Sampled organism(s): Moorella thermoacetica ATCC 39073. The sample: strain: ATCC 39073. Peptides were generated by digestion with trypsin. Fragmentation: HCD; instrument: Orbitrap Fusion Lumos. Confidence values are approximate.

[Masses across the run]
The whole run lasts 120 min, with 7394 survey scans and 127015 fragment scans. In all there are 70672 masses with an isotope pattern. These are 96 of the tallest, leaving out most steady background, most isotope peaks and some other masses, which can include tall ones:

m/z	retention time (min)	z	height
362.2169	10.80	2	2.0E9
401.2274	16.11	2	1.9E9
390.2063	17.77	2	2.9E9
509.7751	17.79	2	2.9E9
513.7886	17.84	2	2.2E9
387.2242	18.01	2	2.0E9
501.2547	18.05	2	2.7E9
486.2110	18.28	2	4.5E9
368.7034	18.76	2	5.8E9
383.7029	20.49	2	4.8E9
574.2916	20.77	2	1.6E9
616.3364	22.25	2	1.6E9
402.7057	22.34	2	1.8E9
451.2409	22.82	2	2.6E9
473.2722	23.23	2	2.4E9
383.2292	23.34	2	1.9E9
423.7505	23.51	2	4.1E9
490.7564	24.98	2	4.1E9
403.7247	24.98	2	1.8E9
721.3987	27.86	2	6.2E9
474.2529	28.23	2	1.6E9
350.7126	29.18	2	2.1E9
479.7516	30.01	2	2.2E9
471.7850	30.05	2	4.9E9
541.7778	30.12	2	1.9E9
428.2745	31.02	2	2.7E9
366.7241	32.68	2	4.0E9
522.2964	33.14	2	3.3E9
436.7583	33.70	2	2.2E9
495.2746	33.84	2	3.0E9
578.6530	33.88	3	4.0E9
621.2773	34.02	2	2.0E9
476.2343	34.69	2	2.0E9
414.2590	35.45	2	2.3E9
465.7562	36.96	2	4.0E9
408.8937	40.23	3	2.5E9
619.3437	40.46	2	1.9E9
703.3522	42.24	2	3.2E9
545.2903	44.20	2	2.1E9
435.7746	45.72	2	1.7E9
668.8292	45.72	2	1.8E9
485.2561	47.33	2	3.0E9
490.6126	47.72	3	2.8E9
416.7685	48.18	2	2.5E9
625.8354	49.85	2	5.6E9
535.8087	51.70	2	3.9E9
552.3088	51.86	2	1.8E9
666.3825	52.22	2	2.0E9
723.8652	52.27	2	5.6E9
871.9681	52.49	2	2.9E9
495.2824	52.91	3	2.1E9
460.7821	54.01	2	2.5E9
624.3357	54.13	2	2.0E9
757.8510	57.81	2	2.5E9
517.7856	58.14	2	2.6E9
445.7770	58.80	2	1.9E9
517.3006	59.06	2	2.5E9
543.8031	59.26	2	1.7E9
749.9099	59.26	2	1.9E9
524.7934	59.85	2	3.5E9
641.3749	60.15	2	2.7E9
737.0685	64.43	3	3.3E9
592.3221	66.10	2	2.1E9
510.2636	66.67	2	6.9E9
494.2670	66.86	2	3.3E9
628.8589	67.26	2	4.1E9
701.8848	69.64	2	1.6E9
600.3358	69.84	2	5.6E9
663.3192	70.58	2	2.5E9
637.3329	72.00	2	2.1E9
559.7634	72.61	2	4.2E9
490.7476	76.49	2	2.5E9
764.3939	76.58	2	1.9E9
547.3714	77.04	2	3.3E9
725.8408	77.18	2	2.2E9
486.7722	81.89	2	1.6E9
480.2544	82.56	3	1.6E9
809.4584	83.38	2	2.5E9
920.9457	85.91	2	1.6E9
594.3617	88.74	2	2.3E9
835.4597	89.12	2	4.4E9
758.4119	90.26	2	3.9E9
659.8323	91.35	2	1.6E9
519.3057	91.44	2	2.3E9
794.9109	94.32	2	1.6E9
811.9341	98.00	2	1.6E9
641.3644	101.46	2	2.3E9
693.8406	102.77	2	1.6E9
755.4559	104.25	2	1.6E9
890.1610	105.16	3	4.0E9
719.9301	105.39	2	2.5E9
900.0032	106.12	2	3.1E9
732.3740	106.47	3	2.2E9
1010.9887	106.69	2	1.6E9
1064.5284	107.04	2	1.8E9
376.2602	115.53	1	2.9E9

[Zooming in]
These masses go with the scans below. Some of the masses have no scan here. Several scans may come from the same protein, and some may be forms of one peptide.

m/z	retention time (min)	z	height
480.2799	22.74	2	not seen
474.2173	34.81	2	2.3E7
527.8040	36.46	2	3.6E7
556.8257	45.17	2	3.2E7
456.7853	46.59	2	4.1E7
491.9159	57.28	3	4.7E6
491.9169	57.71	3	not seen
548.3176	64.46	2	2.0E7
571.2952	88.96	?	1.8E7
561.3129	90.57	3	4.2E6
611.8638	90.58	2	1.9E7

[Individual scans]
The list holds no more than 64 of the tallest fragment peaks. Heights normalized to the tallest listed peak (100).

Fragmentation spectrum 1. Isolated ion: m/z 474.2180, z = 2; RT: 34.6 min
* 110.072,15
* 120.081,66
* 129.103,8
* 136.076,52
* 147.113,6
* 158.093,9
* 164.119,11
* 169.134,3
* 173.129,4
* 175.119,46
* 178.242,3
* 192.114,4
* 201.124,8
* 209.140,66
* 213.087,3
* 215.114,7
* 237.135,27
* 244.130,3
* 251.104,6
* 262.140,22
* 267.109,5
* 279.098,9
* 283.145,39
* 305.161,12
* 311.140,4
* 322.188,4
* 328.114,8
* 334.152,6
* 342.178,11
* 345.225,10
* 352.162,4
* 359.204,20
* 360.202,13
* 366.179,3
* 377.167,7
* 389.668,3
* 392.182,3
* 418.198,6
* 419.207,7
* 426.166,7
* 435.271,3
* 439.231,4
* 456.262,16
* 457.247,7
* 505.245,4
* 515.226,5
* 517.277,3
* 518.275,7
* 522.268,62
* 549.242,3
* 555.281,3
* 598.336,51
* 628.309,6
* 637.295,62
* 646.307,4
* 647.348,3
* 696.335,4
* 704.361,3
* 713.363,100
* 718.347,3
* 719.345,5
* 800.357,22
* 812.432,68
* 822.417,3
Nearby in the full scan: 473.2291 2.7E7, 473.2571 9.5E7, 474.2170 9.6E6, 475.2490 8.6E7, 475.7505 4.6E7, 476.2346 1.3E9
Candidate peptides:
#1 FYDYPSR - firm, 99%
Protein: UDP-N-acetylmuramoyl-L-alanyl-D-glutamate--2,6-diaminopimelate ligase (murE, Q2RK84)
Explained peaks: 120.081 -> imm(F), 136.076 -> imm(Y), 158.093 -> y_1-NH3, 175.119 -> y_1, 251.104 -> internal-YD-CO, 279.098 -> internal-YD, 283.145 -> a_2, 311.140 -> b_2, 342.178 -> y_3-NH3, 359.204 -> y_3, 426.166 -> b_3, 505.245 -> y_4-NH3, 522.268 -> y_4, 637.295 -> y_5, 800.357 -> y_6

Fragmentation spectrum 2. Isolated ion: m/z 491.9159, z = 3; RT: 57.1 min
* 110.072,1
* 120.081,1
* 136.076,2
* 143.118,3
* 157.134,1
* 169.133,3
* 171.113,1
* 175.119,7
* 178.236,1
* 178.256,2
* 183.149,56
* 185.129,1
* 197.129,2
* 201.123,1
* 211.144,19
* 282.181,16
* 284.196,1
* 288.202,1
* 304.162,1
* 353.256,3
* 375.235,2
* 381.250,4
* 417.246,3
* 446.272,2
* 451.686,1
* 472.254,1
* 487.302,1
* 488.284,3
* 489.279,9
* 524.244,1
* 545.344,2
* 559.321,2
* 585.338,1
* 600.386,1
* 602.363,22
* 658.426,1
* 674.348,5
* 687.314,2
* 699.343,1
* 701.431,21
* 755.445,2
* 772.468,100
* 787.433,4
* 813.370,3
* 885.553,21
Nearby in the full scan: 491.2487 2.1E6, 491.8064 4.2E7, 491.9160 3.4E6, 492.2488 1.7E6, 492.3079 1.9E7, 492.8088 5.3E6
Candidate peptides:
#1 TDGHLYIDAALER - good, 90%
Protein: UDP-N-acetylmuramoyl-L-alanyl-D-glutamate--2,6-diaminopimelate ligase (murE, Q2RK84)
Explained peaks: 110.072 -> imm(H), 136.076 -> imm(Y), 175.119 -> y_1, 304.162 -> y_2, 417.246 -> y_3, 488.284 -> y_4, 524.244 -> b_5, 559.321 -> y_5, 674.348 -> y_6, 687.314 -> b_6, 787.433 -> y_7

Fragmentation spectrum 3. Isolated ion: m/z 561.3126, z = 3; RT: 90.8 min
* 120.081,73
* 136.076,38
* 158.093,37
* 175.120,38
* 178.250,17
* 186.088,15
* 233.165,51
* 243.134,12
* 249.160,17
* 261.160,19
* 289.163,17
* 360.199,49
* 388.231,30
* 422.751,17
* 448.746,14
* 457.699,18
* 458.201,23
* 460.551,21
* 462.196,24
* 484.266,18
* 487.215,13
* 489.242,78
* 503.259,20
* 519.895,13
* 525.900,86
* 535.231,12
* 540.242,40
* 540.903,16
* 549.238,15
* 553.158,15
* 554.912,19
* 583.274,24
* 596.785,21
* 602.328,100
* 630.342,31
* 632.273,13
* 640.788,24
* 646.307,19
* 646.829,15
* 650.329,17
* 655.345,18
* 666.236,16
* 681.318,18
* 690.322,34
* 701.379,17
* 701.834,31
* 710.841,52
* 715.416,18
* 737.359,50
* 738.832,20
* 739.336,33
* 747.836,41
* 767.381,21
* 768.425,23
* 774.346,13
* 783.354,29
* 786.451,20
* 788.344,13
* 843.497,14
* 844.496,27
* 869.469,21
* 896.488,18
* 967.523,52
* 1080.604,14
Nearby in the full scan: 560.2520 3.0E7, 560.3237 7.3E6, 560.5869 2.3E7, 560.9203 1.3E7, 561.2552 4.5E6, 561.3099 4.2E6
Candidate peptides:
#1 TTTTHLIQAILEAGGR - firm, 99%
Protein: UDP-N-acetylmuramoyl-L-alanyl-D-glutamate--2,6-diaminopimelate ligase (murE, Q2RK84)
Explained peaks: 158.093 -> y_1-NH3, 175.120 -> y_1, 186.088 -> internal-AGG, 289.163 -> y_3, 360.199 -> y_4, 448.746 -> b_8++, 484.266 -> b_9++, 489.242 -> y_5, 602.328 -> y_6, 655.345 -> b_6, 715.416 -> y_7, 768.425 -> b_7, 786.451 -> y_8, 896.488 -> b_8, 967.523 -> b_9, 1080.604 -> b_10

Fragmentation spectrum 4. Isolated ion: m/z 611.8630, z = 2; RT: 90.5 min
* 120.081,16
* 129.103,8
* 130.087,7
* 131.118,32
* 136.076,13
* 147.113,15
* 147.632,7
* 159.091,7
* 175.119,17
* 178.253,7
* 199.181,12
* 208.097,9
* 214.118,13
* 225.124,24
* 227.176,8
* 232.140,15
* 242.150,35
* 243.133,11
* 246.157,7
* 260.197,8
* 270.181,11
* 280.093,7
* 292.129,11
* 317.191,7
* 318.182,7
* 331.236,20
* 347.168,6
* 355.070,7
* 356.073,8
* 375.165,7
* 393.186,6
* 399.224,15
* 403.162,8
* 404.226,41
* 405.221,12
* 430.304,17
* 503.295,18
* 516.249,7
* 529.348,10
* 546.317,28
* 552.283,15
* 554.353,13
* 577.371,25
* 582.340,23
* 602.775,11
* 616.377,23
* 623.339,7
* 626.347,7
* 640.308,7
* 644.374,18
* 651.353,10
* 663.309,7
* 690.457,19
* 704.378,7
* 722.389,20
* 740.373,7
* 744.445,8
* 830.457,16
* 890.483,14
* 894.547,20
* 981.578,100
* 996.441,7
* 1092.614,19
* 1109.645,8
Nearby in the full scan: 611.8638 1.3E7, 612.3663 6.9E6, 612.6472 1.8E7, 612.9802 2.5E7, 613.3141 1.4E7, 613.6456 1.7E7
Candidate peptides:
#1 IQSGFLFVAIK - firm, 99%
Protein: UDP-N-acetylmuramoyl-L-alanyl-D-glutamate--2,6-diaminopimelate ligase (murE, Q2RK84)
Explained peaks: 120.081 -> imm(F), 129.103 -> y_1-H2O, 130.087 -> y_1-NH3, 147.113 -> y_1, 225.124 -> b_2-NH3, 242.150 -> b_2, 260.197 -> y_2, 292.129 -> internal-SGF, 318.182 -> internal-GFL, 331.236 -> y_3, 430.304 -> y_4, 516.249 -> b_5-NH3, 546.317 -> y_10-H2O++, 577.371 -> y_5, 690.457 -> y_6, 894.547 -> y_8, 981.578 -> y_9, 1092.614 -> y_10-NH3, 1109.645 -> y_10
Looks chimeric with: RPGTGIPPNLWDVVVGR/3 at m/z 611.68, with 175.119 -> y_1, 232.140 -> y_2, 529.348 -> y_5, 582.340 -> b_6, 644.374 -> y_6, 830.457 -> y_7, 890.483 -> b_9

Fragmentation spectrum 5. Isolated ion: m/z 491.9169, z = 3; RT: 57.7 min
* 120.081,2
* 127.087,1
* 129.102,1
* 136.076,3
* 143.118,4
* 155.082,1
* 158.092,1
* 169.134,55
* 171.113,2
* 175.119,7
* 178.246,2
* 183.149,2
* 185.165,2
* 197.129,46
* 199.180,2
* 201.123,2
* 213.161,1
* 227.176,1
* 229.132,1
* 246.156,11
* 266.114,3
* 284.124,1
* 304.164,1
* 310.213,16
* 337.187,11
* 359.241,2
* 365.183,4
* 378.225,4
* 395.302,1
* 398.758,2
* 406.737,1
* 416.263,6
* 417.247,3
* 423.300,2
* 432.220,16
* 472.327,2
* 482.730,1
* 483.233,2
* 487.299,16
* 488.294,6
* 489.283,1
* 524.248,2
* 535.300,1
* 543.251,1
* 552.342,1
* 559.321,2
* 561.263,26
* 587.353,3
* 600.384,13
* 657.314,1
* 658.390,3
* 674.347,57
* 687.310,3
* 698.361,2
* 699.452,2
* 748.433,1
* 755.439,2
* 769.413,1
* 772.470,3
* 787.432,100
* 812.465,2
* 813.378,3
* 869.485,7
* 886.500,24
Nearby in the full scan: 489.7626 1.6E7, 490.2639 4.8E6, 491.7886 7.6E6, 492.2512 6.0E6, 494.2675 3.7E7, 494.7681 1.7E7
Same precursor as scan 2. Shared peaks include that scan's b_5, b_6, y_1, y_2, y_3, y_5, y_6 and y_7.
Candidate peptides:
#1 TDGHLYIDAALER - firm, 99%
Protein: UDP-N-acetylmuramoyl-L-alanyl-D-glutamate--2,6-diaminopimelate ligase (murE, Q2RK84)
Explained peaks: 136.076 -> imm(Y), 158.092 -> y_1-NH3, 175.119 -> y_1, 304.164 -> y_2, 417.247 -> y_3, 524.248 -> b_5, 559.321 -> y_5, 674.347 -> y_6, 687.310 -> b_6, 787.432 -> y_7

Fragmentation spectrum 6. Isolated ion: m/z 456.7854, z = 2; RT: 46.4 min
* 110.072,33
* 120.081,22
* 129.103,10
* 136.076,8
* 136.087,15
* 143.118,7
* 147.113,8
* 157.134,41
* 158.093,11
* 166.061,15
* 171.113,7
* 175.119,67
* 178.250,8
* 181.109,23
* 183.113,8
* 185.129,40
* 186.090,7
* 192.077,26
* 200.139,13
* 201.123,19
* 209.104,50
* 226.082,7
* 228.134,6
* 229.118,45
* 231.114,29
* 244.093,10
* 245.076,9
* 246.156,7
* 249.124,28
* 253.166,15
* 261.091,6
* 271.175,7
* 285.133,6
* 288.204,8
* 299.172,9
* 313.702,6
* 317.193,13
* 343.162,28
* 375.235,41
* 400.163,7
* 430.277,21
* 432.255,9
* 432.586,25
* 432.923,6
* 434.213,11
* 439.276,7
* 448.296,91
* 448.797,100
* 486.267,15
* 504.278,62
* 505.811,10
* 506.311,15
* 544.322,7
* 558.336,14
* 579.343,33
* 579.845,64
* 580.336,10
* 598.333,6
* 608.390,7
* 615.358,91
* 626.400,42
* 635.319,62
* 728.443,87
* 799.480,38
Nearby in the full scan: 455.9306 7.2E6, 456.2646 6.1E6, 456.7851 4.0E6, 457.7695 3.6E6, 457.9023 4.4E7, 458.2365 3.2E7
Candidate peptides:
#1 LALGQLAAR - firm, 99%
Protein: UDP-N-acetylmuramoyl-L-alanyl-D-glutamate--2,6-diaminopimelate ligase (murE, Q2RK84)
Explained peaks: 157.134 -> a_2, 158.093 -> y_1-NH3, 175.119 -> y_1, 185.129 -> b_2, 246.156 -> y_2, 299.172 -> internal-LGQ, 317.193 -> y_3, 430.277 -> y_4, 558.336 -> y_5, 598.333 -> y_6-NH3, 615.358 -> y_6, 728.443 -> y_7, 799.480 -> y_8

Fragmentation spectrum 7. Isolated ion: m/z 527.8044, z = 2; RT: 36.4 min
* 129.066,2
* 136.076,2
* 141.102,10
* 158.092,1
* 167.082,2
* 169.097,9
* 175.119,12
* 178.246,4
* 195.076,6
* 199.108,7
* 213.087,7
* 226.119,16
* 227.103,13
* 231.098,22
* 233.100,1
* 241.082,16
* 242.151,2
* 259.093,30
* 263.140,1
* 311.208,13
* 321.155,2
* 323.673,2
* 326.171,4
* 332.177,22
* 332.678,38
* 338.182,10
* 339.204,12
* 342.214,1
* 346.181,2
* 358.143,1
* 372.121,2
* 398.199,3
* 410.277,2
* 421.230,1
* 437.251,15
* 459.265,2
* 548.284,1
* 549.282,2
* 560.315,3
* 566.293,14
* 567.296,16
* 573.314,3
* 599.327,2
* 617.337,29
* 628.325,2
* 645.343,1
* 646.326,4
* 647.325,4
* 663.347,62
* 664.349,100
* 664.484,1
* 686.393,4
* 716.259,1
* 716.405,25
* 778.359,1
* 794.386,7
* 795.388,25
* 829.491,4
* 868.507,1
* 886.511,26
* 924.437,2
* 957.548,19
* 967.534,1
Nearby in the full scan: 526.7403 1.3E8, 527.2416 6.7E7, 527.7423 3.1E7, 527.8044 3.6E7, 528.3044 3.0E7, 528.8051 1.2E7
Candidate peptides:
#1 PAGLVGTIGNR - firm, 99%
Protein: UDP-N-acetylmuramoyl-L-alanyl-D-glutamate--2,6-diaminopimelate ligase (murE, Q2RK84)
Explained peaks: 141.102 -> a_2, 158.092 -> y_1-NH3, 169.097 -> b_2, 175.119 -> y_1, 226.119 -> b_3, 242.151 -> internal-AGL, 311.208 -> a_4, 339.204 -> b_4, 346.181 -> y_3, 459.265 -> y_4, 560.315 -> y_5, 599.327 -> y_6-H2O, 617.337 -> y_6, 716.405 -> y_7, 829.491 -> y_8, 868.507 -> y_9-H2O, 886.511 -> y_9, 957.548 -> y_10

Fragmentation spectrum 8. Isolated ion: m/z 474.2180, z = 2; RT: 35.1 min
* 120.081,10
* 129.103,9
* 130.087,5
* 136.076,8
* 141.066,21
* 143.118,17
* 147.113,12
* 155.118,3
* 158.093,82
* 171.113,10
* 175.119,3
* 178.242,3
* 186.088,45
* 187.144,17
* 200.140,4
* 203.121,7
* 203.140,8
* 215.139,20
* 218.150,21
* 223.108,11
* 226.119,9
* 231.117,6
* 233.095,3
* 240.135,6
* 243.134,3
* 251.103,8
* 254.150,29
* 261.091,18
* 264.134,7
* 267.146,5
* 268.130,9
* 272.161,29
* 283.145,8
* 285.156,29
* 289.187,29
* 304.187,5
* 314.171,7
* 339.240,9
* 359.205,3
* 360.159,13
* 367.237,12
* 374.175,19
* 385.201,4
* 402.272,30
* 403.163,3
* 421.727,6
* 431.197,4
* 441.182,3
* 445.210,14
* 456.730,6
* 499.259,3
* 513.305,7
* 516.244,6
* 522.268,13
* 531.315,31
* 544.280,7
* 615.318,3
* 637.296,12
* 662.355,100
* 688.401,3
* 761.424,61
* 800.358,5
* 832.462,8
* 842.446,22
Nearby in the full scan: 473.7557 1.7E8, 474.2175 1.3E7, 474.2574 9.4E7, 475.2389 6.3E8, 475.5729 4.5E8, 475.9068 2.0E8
The same precursor as scan 1. Shared peaks include scan 1's y_1, y_3, y_4, y_5 and y_6.
Candidate peptides:
#1 FYDYPSR - firm, 99%
Protein: UDP-N-acetylmuramoyl-L-alanyl-D-glutamate--2,6-diaminopimelate ligase (murE, Q2RK84)
Explained peaks: 120.081 -> imm(F), 136.076 -> imm(Y), 158.093 -> y_1-NH3, 175.119 -> y_1, 283.145 -> a_2, 359.205 -> y_3, 522.268 -> y_4, 637.296 -> y_5, 800.358 -> y_6
Looks chimeric with: NAVMELAAK/2 at m/z 473.76, with 147.113 -> y_1, 186.088 -> b_2, 218.150 -> y_2, 285.156 -> b_3, 289.187 -> y_3, 402.272 -> y_4, 531.315 -> y_5, 662.355 -> y_6, 761.424 -> y_7, 832.462 -> y_8

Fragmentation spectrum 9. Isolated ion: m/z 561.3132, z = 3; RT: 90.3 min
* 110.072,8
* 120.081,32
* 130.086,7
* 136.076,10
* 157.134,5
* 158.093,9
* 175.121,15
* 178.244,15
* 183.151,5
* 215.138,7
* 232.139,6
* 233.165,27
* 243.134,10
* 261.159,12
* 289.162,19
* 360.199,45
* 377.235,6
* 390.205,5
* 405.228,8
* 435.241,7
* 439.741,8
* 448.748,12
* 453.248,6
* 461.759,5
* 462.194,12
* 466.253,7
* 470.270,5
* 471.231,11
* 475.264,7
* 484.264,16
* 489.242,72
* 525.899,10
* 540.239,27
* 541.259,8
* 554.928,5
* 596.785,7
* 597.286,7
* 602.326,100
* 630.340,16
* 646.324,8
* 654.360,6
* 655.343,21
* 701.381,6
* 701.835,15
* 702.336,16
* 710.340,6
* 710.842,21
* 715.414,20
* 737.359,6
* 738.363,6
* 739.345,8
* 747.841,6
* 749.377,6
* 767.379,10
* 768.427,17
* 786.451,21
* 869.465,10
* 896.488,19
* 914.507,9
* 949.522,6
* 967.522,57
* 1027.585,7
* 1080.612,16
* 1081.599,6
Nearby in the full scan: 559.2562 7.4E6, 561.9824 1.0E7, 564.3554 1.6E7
Same precursor as scan 3 and at about the same time. Recurring here: that scan's b_10, y_1, y_3, y_4, y_5, y_6, y_7 and y_8.
Candidate peptides:
#1 TTTTHLIQAILEAGGR - firm, 99%
Protein: UDP-N-acetylmuramoyl-L-alanyl-D-glutamate--2,6-diaminopimelate ligase (murE, Q2RK84)
Explained peaks: 110.072 -> imm(H), 158.093 -> y_1-NH3, 175.121 -> y_1, 215.138 -> internal-LE-CO, 232.139 -> y_2, 243.134 -> internal-LE, 289.162 -> y_3, 360.199 -> y_4, 439.741 -> b_8-H2O++, 448.748 -> b_8++, 453.248 -> internal-TTHL, 471.231 -> y_5-H2O, 475.264 -> b_9-H2O++, 484.264 -> b_9++, 489.242 -> y_5, 602.326 -> y_6, 655.343 -> b_6, 715.414 -> y_7, 768.427 -> b_7, 786.451 -> y_8, 896.488 -> b_8, 914.507 -> y_9, 949.522 -> b_9-H2O, 967.522 -> b_9, 1027.585 -> y_10, 1080.612 -> b_10

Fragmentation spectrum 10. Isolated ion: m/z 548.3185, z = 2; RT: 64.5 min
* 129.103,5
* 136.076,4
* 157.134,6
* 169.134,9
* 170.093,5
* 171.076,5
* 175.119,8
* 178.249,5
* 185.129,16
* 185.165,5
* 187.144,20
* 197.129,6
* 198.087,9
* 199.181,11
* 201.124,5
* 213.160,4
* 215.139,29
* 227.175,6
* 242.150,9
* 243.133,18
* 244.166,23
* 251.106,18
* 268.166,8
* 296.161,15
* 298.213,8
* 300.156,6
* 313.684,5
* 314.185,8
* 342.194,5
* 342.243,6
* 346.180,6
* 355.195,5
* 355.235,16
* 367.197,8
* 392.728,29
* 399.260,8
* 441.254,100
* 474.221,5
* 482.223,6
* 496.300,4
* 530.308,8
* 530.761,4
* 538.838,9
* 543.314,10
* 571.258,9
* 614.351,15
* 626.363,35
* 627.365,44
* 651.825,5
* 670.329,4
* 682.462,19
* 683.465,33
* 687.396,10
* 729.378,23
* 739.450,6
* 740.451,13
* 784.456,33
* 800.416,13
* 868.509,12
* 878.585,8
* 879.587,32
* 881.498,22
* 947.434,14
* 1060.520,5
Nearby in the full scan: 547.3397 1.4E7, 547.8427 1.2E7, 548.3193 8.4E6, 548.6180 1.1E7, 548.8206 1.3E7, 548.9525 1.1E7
Candidate peptides:
#1 TLPPGVAWVR - good, 90%
Protein: UDP-N-acetylmuramoyl-L-alanyl-D-glutamate--2,6-diaminopimelate ligase (murE, Q2RK84)
Explained peaks: 175.119 -> y_1, 187.144 -> a_2, 197.129 -> b_2-H2O, 215.139 -> b_2, 392.728 -> y_7++, 441.254 -> y_8++, 687.396 -> y_6, 881.498 -> y_8
Looks chimeric with: IEVLEIYNVHDSGR/3 at m/z 548.62, with 243.133 -> b_2, 571.258 -> y_5, 670.329 -> y_6, 947.434 -> y_8, 1060.520 -> y_9

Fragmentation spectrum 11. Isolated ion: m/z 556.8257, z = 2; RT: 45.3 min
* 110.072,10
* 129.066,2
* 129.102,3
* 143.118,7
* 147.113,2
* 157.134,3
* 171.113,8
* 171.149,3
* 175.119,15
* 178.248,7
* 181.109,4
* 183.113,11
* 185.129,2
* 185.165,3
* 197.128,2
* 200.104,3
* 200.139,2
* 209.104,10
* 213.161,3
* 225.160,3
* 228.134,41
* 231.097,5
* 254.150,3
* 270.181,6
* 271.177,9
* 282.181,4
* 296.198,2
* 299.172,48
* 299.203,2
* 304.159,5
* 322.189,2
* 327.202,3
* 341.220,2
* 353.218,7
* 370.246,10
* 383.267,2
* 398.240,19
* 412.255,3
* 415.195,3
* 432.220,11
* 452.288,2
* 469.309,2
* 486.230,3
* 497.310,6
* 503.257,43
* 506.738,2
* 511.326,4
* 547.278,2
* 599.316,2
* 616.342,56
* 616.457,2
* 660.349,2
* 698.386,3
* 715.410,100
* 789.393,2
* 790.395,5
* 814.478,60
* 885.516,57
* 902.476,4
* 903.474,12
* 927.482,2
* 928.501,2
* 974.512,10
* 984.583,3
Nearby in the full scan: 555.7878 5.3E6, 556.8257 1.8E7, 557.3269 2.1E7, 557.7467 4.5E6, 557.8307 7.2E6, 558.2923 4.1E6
Candidate peptides:
#1 GAVAVVLAQER - firm, 99%
Protein: UDP-N-acetylmuramoyl-L-alanyl-D-glutamate--2,6-diaminopimelate ligase (murE, Q2RK84)
Explained peaks: 129.066 -> b_2, 143.118 -> internal-AV-CO, 157.134 -> internal-LA-CO, 171.113 -> internal-AV, 175.119 -> y_1, 185.129 -> internal-LA, 185.165 -> internal-VL-CO, 200.104 -> internal-AQ, 200.139 -> a_3, 213.161 -> internal-VL, 228.134 -> b_3, 270.181 -> internal-VAV, 271.177 -> a_4, 299.172 -> b_4, 304.159 -> y_2, 341.220 -> internal-AVAV, 370.246 -> a_5, 383.267 -> internal-AVVL, 398.240 -> b_5, 412.255 -> internal-VLAQ, 415.195 -> y_3-NH3, 432.220 -> y_3, 486.230 -> y_4-NH3, 497.310 -> b_6, 503.257 -> y_4, 599.316 -> y_5-NH3, 616.342 -> y_5, 698.386 -> y_6-NH3, 715.410 -> y_6, 814.478 -> y_7, 885.516 -> y_8, 984.583 -> y_9
Looks chimeric with: HAIELAWDR/2 at m/z 555.79, with 209.104 -> b_2, 322.189 -> b_3, 660.349 -> y_5, 789.393 -> y_6, 902.476 -> y_7

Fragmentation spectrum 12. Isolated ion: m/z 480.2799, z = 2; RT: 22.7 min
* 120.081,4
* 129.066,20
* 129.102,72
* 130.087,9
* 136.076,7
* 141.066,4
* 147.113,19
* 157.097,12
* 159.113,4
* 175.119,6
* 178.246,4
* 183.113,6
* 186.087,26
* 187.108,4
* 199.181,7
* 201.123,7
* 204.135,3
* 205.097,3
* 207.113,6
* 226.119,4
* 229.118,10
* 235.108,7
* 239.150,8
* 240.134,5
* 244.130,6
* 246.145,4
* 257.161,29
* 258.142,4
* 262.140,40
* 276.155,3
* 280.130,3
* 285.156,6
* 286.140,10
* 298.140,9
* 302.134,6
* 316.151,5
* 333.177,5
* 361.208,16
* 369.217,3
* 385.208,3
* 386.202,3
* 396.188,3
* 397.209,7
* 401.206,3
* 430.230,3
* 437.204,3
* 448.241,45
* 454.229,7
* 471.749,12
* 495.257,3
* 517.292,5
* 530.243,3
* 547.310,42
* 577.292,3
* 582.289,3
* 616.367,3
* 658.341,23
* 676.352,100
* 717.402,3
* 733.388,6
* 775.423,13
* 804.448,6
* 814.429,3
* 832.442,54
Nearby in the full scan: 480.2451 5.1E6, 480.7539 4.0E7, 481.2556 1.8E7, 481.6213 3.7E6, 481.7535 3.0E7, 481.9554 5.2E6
Candidate peptides:
#1 LIGVTGTNGK - firm, 98%
Protein: UDP-N-acetylmuramoyl-L-alanyl-D-glutamate--2,6-diaminopimelate ligase (murE, Q2RK84)
Explained peaks: 129.102 -> y_1-H2O, 130.087 -> y_1-NH3, 147.113 -> y_1, 187.108 -> y_2-NH3, 199.181 -> a_2, 204.135 -> y_2, 401.206 -> y_4-H2O, 577.292 -> y_6, 658.341 -> y_7-H2O, 676.352 -> y_7, 733.388 -> y_8
Looks chimeric with: GAGVEVSVDK/2 at m/z 480.75, with 129.066 -> b_2, 186.087 -> b_3, 262.140 -> y_2, 285.156 -> b_4, 361.208 -> y_3, 448.241 -> y_4, 547.310 -> y_5, 775.423 -> y_7, 832.442 -> y_8

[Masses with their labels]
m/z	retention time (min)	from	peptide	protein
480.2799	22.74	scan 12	LIGVTGTNGK	murE
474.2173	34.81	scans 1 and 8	FYDYPSR	murE
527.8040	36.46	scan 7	PAGLVGTIGNR	murE
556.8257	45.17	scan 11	GAVAVVLAQER	murE
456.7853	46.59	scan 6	LALGQLAAR	murE
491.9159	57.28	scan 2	TDGHLYIDAALER	murE
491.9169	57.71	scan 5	TDGHLYIDAALER	murE
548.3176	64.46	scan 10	TLPPGVAWVR	murE
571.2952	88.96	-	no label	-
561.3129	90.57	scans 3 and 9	TTTTHLIQAILEAGGR	murE
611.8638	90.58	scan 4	IQSGFLFVAIK	murE

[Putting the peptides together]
- Scans 1, 2, 3, 4, 5, 6, 7, 8, 9, 10, 11 and 12: 9 peptides of UDP-N-acetylmuramoyl-L-alanyl-D-glutamate--2,6-diaminopimelate ligase (murE, Q2RK84). These scans cover residues 33-43, 47-80, 86-101 and 105-141 of its 499 residues.